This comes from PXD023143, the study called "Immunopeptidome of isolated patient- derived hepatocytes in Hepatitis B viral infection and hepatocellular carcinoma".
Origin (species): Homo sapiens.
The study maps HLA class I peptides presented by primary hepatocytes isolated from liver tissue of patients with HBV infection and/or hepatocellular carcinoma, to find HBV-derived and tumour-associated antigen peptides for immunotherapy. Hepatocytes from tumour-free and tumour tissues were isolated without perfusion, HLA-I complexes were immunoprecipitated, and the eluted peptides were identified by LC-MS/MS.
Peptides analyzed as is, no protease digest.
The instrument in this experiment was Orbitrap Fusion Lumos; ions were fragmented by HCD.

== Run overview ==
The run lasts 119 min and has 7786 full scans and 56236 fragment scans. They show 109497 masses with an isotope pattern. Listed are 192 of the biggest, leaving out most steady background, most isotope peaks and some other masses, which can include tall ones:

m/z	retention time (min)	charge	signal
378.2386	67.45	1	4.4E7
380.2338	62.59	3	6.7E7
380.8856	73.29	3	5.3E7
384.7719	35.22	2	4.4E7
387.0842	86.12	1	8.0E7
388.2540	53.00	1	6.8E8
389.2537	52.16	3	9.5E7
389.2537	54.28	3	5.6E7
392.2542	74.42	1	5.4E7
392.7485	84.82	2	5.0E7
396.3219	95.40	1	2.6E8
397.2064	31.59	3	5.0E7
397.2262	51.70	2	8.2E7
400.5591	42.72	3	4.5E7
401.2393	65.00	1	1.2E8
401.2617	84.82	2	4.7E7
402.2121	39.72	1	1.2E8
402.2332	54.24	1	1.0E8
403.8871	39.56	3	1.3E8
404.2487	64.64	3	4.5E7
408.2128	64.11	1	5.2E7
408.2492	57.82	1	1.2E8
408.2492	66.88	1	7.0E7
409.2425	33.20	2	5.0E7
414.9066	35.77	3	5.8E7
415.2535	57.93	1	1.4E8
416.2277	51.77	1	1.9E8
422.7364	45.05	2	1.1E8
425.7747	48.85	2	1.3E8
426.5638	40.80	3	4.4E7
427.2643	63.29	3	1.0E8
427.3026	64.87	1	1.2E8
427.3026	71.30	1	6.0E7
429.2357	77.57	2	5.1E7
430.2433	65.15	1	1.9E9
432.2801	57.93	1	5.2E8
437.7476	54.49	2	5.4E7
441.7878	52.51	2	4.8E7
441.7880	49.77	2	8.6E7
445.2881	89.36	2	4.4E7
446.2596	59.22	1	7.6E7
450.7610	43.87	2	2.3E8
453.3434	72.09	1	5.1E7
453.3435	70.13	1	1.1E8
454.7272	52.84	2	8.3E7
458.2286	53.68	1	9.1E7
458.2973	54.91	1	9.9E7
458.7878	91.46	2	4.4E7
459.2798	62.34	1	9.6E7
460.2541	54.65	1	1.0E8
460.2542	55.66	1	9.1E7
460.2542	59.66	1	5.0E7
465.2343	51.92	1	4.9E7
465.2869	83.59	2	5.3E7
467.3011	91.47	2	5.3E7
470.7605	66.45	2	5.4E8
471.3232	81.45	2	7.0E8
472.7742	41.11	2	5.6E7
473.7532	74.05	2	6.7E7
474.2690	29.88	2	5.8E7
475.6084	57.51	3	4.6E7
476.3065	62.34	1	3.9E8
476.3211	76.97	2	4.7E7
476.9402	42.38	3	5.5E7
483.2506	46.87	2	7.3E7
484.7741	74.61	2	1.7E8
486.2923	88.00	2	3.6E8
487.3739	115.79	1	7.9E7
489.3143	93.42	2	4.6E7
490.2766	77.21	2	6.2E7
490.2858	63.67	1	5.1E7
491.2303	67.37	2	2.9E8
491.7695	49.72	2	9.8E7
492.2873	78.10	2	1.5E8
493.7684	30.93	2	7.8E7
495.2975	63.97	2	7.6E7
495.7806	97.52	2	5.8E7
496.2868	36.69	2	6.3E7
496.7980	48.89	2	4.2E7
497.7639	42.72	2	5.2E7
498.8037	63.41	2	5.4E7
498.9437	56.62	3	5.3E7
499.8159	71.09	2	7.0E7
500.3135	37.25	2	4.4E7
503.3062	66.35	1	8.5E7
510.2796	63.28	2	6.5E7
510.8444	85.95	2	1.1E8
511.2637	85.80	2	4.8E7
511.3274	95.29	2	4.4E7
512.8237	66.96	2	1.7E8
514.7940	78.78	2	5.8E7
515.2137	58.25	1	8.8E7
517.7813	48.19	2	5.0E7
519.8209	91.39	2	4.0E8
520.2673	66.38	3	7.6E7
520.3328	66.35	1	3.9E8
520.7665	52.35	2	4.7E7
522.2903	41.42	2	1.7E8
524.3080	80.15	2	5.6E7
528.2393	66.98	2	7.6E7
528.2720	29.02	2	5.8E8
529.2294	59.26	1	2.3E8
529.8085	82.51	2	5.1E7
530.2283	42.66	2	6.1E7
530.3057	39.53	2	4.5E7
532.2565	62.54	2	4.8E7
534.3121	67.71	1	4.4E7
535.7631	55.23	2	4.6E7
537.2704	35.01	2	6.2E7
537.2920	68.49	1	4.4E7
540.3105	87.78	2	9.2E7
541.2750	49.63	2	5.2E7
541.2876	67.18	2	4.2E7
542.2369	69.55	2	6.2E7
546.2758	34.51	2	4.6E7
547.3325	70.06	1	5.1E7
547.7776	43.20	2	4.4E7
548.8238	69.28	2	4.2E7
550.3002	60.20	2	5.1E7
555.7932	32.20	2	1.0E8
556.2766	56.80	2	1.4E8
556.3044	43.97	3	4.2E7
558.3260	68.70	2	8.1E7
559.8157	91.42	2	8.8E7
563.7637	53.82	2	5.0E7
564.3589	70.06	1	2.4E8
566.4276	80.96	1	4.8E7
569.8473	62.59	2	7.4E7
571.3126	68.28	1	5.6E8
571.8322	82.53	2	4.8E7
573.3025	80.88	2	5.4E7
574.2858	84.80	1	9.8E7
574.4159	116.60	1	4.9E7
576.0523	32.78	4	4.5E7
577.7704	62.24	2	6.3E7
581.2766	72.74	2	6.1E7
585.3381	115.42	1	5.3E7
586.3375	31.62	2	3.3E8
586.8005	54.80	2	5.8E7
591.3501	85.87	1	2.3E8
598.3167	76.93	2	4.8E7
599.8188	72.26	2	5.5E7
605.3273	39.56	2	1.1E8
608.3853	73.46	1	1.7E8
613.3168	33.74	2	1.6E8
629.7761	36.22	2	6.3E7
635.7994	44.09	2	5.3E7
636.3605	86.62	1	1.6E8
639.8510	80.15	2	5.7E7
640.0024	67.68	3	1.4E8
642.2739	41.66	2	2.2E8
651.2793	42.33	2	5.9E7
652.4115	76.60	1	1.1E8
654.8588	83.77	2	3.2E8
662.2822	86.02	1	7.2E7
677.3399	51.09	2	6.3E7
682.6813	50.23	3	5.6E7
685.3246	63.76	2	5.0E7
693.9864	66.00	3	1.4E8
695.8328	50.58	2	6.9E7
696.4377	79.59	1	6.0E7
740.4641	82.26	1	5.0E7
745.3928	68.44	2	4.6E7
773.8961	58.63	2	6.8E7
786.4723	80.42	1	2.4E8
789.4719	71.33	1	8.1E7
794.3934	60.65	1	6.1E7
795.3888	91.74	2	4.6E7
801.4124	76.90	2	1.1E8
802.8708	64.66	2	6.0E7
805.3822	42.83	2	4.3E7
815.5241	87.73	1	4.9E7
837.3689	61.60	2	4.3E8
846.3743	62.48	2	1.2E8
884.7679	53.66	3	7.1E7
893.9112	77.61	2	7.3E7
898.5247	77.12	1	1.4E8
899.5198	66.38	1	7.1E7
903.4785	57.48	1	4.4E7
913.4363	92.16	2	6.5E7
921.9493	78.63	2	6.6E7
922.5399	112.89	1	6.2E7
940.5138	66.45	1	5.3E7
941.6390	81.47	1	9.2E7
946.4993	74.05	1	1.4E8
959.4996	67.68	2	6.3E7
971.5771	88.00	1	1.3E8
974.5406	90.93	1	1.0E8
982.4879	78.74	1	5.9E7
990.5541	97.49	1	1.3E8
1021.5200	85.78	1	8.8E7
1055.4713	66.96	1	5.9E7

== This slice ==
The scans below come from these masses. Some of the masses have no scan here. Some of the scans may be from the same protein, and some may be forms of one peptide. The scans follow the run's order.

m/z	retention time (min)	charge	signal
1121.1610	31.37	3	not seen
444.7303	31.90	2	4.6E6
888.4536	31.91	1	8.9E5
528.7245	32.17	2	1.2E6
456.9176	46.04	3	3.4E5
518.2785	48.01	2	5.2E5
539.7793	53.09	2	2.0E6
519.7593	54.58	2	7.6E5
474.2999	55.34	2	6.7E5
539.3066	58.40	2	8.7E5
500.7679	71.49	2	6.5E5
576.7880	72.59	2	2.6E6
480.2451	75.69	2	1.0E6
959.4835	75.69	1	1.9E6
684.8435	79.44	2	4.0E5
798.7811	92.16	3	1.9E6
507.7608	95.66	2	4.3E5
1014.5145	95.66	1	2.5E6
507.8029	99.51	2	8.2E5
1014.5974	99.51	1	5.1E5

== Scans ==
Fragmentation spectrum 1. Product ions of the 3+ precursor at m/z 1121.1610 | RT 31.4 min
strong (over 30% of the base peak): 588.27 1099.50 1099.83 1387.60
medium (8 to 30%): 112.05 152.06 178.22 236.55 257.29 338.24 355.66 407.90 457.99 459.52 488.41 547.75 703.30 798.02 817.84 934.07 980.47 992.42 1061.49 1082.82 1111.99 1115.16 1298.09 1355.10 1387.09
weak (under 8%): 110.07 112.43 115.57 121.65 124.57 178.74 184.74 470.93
Possible identities: no reliable match

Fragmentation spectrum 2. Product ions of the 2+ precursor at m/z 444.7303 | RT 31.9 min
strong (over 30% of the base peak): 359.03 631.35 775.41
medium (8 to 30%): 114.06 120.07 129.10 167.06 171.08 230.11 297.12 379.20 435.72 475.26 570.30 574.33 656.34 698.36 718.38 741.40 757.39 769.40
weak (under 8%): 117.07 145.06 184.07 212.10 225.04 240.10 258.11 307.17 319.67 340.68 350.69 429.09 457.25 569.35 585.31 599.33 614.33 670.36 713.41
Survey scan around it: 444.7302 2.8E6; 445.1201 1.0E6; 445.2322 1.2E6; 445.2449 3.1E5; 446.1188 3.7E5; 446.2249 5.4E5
Possible identities:
  [+42.0106]-AGSGVRQAT (0.99)
Fragment ions:
  114.06 b1+
  117.07 int(GS-CO)
  120.07 y1+
  145.06 int(GS)
  171.08 b2+
  230.11 a3+
  240.10 b3-H2O+
  258.11 b3+
  297.12 b4-H2O+
  307.17 y6-H2O++
  340.68 b7-H2O++
  350.69 y7-H2O++
  379.20 y8-H2O++
  435.72 parent-H2O++
  457.25 y4-H2O+
  475.26 y4+
  570.30 b6+
  574.33 y5+
  614.33 y6-NH3+
  631.35 y6+
  670.36 a7+
  698.36 b7+
  718.38 y7+
  741.40 a8+
  757.39 y8-H2O+
  769.40 b8+
  775.41 y8+

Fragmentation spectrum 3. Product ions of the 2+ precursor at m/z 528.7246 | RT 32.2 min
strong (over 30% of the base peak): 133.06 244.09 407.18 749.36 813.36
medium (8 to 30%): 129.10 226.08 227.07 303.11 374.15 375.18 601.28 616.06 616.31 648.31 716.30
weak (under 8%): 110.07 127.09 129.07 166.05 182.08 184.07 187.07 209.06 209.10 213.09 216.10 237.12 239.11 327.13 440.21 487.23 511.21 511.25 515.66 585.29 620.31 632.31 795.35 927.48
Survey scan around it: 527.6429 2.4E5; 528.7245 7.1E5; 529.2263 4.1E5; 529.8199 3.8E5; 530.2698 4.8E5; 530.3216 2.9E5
Possible identities:
  DQPDNIAHM[+15.9949] (0.99)
Fragment ions:
  110.07 imm(H)
  166.05 y1+
  209.10 int(AH)
  213.09 int(PD)
  216.10 a2+
  226.08 b2-H2O+
  227.07 b2-NH3+
  239.11 y2-CH4SO+
  244.09 b2+
  303.11 y2+
  327.13 int(PDN)
  374.15 y3+
  375.18 y7-CH4SO++
  407.18 y7++
  440.21 int(PDNI)
  487.23 y4+
  511.25 int(PDNIA)
  601.28 y5+
  648.31 int(PDNIAH)
  716.30 y6+
  749.36 y7-CH4SO+
  795.35 y7-H2O+
  813.36 y7+

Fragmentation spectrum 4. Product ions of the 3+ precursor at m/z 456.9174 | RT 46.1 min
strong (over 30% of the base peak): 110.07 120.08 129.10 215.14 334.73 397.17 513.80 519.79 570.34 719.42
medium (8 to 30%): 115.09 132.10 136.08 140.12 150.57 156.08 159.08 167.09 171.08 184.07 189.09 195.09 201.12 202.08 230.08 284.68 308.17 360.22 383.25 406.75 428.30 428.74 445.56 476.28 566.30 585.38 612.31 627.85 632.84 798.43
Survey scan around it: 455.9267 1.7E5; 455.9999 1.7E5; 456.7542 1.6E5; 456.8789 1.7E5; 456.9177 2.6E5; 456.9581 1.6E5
Possible identities:
  NDLLGHPKTRAF (0.90)
Fragment ions:
  110.07 imm(H)
  120.08 imm(F)
  202.08 a2+
  230.08 b2+
  308.17 int(LGH)
  360.22 y6++
  428.74 y7++
  513.80 y9++
  570.34 y10++
  627.85 y11++
  719.42 y6+

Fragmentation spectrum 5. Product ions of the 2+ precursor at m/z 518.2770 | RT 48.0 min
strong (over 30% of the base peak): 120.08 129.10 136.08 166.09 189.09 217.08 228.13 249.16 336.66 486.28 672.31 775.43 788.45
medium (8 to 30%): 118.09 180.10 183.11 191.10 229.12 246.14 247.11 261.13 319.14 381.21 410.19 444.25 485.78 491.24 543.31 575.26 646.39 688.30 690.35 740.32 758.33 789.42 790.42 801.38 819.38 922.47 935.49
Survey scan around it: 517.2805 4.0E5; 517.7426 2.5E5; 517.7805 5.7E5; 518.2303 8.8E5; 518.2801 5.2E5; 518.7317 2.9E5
Possible identities:
  IM[+15.9949]EGTLTRV (0.70)
Fragment ions:
  118.09 y1+
  261.13 b2+
  486.28 parent-CH4SO++
  646.39 y6+
  775.43 y7+
  922.47 y8+

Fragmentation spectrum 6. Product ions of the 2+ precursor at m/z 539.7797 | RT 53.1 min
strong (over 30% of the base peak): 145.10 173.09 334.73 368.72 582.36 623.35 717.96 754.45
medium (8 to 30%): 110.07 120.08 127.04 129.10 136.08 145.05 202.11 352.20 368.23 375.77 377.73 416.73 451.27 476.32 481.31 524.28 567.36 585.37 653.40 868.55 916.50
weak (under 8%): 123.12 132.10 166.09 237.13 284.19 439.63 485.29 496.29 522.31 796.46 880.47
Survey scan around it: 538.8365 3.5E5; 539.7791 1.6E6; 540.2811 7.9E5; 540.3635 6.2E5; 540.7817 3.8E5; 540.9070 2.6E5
Possible identities: no peptide assigned

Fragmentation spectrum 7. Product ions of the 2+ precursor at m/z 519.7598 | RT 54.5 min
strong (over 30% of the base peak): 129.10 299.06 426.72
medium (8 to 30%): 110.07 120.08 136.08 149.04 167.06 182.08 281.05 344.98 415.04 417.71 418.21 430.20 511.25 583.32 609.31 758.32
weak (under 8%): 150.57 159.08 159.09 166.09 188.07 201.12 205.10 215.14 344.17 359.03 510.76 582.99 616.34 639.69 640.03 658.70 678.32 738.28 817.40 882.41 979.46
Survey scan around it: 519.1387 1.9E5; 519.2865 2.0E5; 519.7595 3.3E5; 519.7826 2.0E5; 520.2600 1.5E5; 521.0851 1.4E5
Possible identities:
  RTGDTFRW (0.85)
Fragment ions:
  120.08 imm(F)
  159.09 imm(W)
  205.10 y1+
  344.17 y2-NH3+
  417.71 b7++
  430.20 b4+
  510.76 parent-H2O++
  511.25 parent-NH3++
  609.31 y4+
  678.32 b6+
  817.40 b7-NH3+
  882.41 y7+

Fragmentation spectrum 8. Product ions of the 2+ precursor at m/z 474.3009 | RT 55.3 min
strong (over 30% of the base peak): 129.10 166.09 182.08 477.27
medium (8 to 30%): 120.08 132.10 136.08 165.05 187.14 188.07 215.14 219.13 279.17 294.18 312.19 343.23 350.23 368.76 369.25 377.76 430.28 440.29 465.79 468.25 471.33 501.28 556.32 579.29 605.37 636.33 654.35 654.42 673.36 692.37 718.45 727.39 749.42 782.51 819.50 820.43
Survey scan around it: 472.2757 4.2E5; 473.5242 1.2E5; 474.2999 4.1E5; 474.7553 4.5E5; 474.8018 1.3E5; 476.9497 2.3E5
Possible identities:
  KTLKPTLF (0.99)
Fragment ions:
  120.08 imm(F)
  166.09 y1+
  279.17 y2+
  294.18 y5-H2O++
  312.19 int(PTL)
  343.23 b3+
  440.29 int(TLKP)
  465.79 parent-NH3++
  471.33 b4+
  477.27 y4+
  605.37 y5+
  718.45 y6+
  782.51 b7+
  819.50 y7+

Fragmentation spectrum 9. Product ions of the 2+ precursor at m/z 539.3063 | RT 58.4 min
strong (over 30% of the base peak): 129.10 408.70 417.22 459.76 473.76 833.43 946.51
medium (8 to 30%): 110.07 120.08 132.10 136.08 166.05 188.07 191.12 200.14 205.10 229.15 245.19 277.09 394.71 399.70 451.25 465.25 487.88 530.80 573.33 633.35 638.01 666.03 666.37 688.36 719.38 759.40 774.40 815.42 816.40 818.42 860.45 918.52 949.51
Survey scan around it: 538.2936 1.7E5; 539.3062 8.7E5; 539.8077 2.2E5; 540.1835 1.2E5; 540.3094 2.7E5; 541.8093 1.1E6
Possible identities:
  KSREFANLI (0.99)
Fragment ions:
  120.08 imm(F)
  132.10 y1+
  245.19 y2+
  408.70 b7-NH3++
  417.22 b7++
  465.25 b8-NH3++
  473.76 b8++
  530.80 parent-NH3++
  688.36 y6-H2O+
  719.38 b6+
  816.40 b7-NH3+
  833.43 b7+
  918.52 a8+
  946.51 b8+
  949.51 y8+

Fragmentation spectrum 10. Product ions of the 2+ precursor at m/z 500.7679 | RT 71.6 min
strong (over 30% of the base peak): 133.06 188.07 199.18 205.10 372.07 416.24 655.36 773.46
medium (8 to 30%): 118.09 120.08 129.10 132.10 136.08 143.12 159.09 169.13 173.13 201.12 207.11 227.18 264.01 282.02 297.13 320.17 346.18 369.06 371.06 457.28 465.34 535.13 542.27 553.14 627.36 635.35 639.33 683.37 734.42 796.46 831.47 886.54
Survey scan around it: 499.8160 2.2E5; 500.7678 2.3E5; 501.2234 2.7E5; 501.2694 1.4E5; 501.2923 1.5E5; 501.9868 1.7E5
Possible identities:
  AIYHGIPMV (0.90)
Fragment ions:
  118.09 y1+
  136.08 imm(Y)
  346.18 y3+
  542.27 b5+
  627.36 a6+
  655.36 b6+

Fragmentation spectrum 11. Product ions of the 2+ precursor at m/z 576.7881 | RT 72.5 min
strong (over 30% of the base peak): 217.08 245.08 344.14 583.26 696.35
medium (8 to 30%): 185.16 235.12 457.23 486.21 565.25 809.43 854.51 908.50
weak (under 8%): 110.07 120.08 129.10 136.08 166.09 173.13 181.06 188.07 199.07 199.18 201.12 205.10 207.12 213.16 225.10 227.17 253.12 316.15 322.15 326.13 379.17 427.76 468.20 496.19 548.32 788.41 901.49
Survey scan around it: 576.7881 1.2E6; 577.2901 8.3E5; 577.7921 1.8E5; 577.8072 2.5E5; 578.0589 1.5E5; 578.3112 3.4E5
Possible identities:
  DEVIIPHSGW (0.99)
Fragment ions:
  110.07 imm(H)
  185.16 int(VI-CO)
  199.18 int(II-CO)
  205.10 y1+
  207.12 int(PH-CO)
  213.16 int(VI)
  217.08 a2+
  225.10 int(HS)
  227.17 int(II)
  235.12 int(PH)
  245.08 b2+
  316.15 a3+
  322.15 int(PHS)
  326.13 b3-H2O+
  344.14 b3+
  379.17 int(PHSG)
  457.23 b4+
  468.20 y4-H2O+
  486.21 y4+
  565.25 y5-H2O+
  583.26 y5+
  696.35 y6+
  809.43 y7+
  908.50 y8+

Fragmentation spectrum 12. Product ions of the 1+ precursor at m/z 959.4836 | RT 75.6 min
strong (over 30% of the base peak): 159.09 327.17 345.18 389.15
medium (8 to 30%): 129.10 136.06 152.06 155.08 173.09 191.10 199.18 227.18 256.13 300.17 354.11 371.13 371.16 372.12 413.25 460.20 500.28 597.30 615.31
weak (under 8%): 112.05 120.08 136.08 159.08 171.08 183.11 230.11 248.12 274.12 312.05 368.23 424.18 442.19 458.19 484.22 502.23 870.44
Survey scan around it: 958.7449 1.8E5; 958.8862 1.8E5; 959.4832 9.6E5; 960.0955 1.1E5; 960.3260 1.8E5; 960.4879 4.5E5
Possible identities:
  LLWSDPGTA (0.99)
Fragment ions:
  155.08 int(PG)
  159.08 int(GT)
  159.09 imm(W)
  173.09 y2-H2O+
  191.10 y2+
  199.18 a2+
  227.18 b2+
  230.11 y3-H2O+
  248.12 y3+
  256.13 int(PGT)
  274.12 int(WS)
  300.17 int(LW)
  327.17 y4-H2O+
  345.18 y4+
  371.13 int(WSD-H2O)
  371.16 int(DPGT)
  389.15 int(WSD)
  413.25 b3+
  442.19 y5-H2O+
  460.20 y5+
  500.28 b4+
  502.23 int(LWSD)
  597.30 b5-H2O+
  615.31 b5+
  870.44 b8+

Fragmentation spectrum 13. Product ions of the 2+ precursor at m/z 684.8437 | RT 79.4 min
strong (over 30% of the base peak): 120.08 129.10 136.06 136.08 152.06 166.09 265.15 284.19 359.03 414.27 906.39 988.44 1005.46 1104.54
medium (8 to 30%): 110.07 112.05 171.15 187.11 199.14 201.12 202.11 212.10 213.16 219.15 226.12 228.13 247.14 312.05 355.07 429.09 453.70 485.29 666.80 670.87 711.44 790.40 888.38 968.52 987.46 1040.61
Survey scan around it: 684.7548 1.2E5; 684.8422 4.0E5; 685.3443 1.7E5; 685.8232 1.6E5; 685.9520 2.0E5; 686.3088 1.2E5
Possible identities:
  FVQSSGENGVVVF (0.90)
Fragment ions:
  120.08 imm(F)
  166.09 y1+
  171.15 int(VV-CO)
  199.14 int(VV)
  219.15 a2+
  228.13 int(VQ)
  247.14 b2+
  265.15 y2+
  888.38 b9-H2O+
  906.39 b9+
  987.46 b10-H2O+
  988.44 b10-NH3+
  1005.46 b10+
  1104.54 b11+

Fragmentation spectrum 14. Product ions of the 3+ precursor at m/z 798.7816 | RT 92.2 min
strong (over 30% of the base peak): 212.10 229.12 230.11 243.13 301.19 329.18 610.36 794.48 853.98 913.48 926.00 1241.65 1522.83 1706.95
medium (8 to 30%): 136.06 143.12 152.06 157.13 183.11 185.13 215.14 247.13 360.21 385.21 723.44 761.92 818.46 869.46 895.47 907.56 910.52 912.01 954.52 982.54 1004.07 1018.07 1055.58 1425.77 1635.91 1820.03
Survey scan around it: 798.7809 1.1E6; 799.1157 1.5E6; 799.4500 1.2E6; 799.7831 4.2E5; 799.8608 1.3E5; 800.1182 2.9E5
Possible identities: no reliable match

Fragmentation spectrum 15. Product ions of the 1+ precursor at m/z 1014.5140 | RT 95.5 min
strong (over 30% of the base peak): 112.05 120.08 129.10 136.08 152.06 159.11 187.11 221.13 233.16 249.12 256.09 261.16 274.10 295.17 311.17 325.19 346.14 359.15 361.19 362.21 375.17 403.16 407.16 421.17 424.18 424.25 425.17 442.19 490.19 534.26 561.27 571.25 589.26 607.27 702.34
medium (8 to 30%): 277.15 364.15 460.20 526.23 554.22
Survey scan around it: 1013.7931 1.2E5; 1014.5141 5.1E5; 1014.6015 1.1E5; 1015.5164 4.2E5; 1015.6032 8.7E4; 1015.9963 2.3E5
Possible identities:
  SVGDTFLYL (0.95)
Fragment ions:
  120.08 imm(F)
  136.08 imm(Y)
  159.11 a2+
  187.11 b2+
  256.09 int(GDT-H2O)
  274.10 int(GDT)
  277.15 y2-H2O+
  295.17 y2+
  346.14 int(DTF-H2O)
  359.15 b4+
  362.21 int(TFL)
  364.15 int(DTF)
  421.17 int(GDTF)
  442.19 b5-H2O+
  460.20 b5+
  589.26 b6-H2O+
  607.27 b6+
  702.34 b7-H2O+

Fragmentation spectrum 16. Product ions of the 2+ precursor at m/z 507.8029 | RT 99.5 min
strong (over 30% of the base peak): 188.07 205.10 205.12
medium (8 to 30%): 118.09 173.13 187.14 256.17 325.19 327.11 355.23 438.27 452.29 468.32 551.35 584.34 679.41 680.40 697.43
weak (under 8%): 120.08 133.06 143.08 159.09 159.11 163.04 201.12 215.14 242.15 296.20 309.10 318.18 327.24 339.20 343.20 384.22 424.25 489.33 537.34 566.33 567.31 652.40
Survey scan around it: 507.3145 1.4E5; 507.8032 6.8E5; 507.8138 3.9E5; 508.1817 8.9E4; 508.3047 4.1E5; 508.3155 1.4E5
Possible identities:
  AALVLQTIW (0.99)
Fragment ions:
  143.08 b2+
  159.09 imm(W)
  205.10 y1+
  256.17 b3+
  318.18 y2+
  325.19 int(LQT-H2O)
  327.24 a4+
  343.20 int(LQT)
  355.23 b4+
  468.32 b5+
  679.41 b7-H2O+
  680.40 b7-NH3+
  697.43 b7+

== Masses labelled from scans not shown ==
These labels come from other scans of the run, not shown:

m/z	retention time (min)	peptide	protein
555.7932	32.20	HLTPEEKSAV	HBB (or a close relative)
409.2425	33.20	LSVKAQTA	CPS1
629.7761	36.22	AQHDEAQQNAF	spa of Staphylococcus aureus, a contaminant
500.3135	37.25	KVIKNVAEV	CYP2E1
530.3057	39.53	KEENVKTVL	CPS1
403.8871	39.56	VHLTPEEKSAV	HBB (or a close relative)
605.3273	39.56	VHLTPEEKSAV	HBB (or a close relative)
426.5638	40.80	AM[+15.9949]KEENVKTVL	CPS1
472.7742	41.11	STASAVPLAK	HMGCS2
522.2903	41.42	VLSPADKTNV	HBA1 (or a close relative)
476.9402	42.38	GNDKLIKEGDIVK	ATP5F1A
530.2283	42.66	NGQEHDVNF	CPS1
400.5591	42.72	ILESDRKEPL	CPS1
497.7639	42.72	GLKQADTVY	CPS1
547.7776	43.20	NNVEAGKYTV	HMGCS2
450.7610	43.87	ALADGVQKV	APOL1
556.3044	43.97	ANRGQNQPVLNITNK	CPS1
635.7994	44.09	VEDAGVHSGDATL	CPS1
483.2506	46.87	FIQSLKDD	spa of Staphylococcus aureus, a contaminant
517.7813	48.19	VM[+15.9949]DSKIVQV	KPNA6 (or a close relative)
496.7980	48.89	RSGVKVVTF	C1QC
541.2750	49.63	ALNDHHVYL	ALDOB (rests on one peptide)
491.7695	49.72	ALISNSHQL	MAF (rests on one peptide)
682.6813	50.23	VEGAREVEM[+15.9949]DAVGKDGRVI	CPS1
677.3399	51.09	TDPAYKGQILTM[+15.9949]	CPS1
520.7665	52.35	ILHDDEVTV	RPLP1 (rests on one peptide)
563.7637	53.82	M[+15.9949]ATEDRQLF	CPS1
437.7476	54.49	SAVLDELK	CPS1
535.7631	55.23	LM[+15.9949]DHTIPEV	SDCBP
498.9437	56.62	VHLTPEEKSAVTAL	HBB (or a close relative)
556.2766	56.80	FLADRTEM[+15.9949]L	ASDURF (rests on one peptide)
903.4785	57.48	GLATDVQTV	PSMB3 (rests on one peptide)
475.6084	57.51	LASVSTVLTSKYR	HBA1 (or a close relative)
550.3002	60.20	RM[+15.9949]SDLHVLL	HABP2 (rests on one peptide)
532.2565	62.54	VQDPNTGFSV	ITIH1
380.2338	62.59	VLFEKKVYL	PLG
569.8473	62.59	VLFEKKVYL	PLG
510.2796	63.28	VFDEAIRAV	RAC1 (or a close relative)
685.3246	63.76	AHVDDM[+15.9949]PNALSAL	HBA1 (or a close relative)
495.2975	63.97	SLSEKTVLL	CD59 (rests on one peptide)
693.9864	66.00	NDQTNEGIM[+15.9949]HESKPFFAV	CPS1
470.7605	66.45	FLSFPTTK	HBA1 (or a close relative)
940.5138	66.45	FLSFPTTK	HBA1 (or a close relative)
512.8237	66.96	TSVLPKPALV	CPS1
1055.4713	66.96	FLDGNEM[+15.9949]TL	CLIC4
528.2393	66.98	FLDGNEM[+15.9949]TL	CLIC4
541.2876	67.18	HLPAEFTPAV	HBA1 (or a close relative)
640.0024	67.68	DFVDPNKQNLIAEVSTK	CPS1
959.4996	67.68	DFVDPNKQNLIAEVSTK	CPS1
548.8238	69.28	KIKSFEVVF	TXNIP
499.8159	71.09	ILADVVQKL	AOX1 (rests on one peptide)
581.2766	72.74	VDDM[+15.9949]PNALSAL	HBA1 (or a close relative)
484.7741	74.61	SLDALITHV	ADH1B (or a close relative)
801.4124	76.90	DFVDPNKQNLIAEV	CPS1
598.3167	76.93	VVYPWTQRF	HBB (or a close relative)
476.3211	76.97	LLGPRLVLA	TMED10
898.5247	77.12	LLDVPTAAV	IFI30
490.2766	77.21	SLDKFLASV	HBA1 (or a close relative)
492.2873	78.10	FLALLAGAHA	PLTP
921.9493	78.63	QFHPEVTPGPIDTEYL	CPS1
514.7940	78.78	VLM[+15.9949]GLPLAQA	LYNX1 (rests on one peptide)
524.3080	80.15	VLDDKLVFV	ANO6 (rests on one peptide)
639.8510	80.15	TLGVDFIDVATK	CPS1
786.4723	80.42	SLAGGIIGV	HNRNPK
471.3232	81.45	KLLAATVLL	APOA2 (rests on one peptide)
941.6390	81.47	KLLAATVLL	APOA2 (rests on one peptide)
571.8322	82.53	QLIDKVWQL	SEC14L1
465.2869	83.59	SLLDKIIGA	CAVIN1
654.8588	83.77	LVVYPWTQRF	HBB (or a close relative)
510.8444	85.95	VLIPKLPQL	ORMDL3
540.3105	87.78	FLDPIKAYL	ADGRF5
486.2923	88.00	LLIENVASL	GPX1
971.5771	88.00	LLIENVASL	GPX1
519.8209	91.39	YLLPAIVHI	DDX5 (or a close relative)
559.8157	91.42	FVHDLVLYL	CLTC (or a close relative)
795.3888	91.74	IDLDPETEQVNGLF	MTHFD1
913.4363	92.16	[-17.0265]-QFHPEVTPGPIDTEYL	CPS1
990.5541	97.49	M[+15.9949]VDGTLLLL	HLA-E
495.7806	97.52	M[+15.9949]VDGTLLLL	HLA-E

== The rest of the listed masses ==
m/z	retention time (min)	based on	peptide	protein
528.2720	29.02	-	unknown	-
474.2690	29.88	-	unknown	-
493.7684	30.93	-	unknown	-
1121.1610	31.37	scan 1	unknown	-
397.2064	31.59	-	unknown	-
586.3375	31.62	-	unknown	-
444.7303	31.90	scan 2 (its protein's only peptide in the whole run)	[+42.0106]-AGSGVRQAT	NDUFA6 (rests on one peptide)
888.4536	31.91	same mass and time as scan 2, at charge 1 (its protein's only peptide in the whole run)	[+42.0106]-AGSGVRQAT	NDUFA6 (rests on one peptide)
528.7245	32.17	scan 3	DQPDNIAHM[+15.9949]	UGT2B10 (or a close relative)
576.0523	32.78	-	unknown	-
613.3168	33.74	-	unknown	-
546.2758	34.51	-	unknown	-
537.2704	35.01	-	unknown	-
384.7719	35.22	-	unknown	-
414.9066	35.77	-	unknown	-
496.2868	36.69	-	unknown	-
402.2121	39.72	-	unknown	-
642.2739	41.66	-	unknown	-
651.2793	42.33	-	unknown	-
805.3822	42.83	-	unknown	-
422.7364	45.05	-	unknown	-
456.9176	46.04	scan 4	NDLLGHPKTRAF	UGT2B10 (or a close relative)
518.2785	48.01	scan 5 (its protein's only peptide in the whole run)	IM[+15.9949]EGTLTRV (uncertain)	SOS1, if the peptide is right (rests on one peptide)
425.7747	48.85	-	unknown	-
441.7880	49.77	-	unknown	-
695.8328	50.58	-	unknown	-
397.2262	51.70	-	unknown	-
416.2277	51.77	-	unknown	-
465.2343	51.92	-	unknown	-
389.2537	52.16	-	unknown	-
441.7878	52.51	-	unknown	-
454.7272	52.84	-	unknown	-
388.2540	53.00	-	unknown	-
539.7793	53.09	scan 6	unknown	-
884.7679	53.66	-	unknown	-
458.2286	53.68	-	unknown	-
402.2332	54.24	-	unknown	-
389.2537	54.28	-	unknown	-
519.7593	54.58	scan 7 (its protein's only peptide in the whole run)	RTGDTFRW	SLC27A3 (or a close relative) (rests on one peptide)
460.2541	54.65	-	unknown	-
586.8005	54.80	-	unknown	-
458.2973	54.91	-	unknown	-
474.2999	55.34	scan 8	KTLKPTLF	ACSL5
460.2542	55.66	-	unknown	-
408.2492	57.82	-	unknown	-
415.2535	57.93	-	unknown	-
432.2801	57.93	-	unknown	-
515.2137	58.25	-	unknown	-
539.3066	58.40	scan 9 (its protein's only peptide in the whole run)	KSREFANLI	TMCC3 (rests on one peptide)
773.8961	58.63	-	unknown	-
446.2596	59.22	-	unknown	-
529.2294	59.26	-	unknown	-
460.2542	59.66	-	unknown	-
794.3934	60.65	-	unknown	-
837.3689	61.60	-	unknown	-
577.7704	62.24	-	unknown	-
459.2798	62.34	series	probably an ethoxylated polymer, in a series with steps of C2H4O	-
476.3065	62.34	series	probably an ethoxylated polymer, in a series with steps of C2H4O	-
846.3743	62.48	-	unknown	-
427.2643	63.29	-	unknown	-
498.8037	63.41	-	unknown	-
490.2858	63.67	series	probably an ethoxylated polymer, in a series with steps of C2H4O	-
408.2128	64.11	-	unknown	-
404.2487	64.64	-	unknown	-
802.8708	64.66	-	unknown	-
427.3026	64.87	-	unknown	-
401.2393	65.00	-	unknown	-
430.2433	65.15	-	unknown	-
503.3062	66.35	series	probably an ethoxylated polymer, in a series with steps of C2H4O	-
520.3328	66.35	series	probably an ethoxylated polymer, in a series with steps of C2H4O	-
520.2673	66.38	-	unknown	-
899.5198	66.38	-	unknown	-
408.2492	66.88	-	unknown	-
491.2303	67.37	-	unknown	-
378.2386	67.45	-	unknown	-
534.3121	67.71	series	probably an ethoxylated polymer, in a series with steps of C2H4O	-
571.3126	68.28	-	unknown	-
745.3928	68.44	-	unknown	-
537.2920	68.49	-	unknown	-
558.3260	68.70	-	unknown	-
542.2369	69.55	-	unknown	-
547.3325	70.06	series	probably an ethoxylated polymer, in a series with steps of C2H4O	-
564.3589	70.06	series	probably an ethoxylated polymer, in a series with steps of C2H4O	-
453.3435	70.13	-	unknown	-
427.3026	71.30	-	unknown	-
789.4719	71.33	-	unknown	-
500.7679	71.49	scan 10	AIYHGIPMV	UGT2B10 (or a close relative)
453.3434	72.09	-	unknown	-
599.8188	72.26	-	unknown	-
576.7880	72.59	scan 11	DEVIIPHSGW	CTNND1
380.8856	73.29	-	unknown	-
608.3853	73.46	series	probably an ethoxylated polymer, in a series with steps of C2H4O	-
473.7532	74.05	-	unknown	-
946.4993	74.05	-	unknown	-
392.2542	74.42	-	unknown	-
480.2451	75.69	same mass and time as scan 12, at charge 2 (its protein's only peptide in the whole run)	LLWSDPGTA	PGLYRP2 (rests on one peptide)
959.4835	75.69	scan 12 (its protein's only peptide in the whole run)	LLWSDPGTA	PGLYRP2 (rests on one peptide)
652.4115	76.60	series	probably an ethoxylated polymer, in a series with steps of C2H4O	-
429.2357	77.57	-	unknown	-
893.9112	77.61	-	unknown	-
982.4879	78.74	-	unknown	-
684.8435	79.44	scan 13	FVQSSGENGVVVF	UGT2B10 (or a close relative)
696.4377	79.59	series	probably an ethoxylated polymer, in a series with steps of C2H4O	-
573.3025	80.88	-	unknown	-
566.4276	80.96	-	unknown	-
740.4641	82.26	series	probably an ethoxylated polymer, in a series with steps of C2H4O	-
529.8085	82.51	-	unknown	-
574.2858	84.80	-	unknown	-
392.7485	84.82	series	probably an ethoxylated polymer, in a series with steps of C2H4O	-
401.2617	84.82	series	probably an ethoxylated polymer, in a series with steps of C2H4O	-
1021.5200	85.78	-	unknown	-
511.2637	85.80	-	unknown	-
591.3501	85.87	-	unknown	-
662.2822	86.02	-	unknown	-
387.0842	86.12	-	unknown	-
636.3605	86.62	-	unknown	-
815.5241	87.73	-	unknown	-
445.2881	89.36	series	probably an ethoxylated polymer, in a series with steps of C2H4O	-
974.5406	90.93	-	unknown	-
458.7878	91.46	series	probably an ethoxylated polymer, in a series with steps of C2H4O	-
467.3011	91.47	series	probably an ethoxylated polymer, in a series with steps of C2H4O	-
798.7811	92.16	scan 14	unknown	-
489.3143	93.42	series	probably an ethoxylated polymer, in a series with steps of C2H4O	-
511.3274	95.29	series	probably an ethoxylated polymer, in a series with steps of C2H4O	-
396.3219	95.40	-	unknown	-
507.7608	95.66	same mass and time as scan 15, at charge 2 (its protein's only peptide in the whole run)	SVGDTFLYL	GLB1L (rests on one peptide)
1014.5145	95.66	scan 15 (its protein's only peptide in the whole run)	SVGDTFLYL	GLB1L (rests on one peptide)
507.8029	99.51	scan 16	AALVLQTIW	CTNND1
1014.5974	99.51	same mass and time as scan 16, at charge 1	AALVLQTIW	CTNND1
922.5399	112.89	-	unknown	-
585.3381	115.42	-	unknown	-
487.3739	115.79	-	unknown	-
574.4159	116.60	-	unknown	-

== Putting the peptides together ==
- Scans 3, 4, 10 and 13: 4 peptides of UDP-glucuronosyltransferase 2B10 (UGT2B10, P36537). These scans cover residues 294-306, 359-370, 382-390 and 397-405 of its 528 residues. Each could also come from a close relative.
- Scans 11 and 16: 2 peptides of Catenin delta-1 (CTNND1, O60716). These scans cover residues 499-508 and 822-830 of its 968 residues.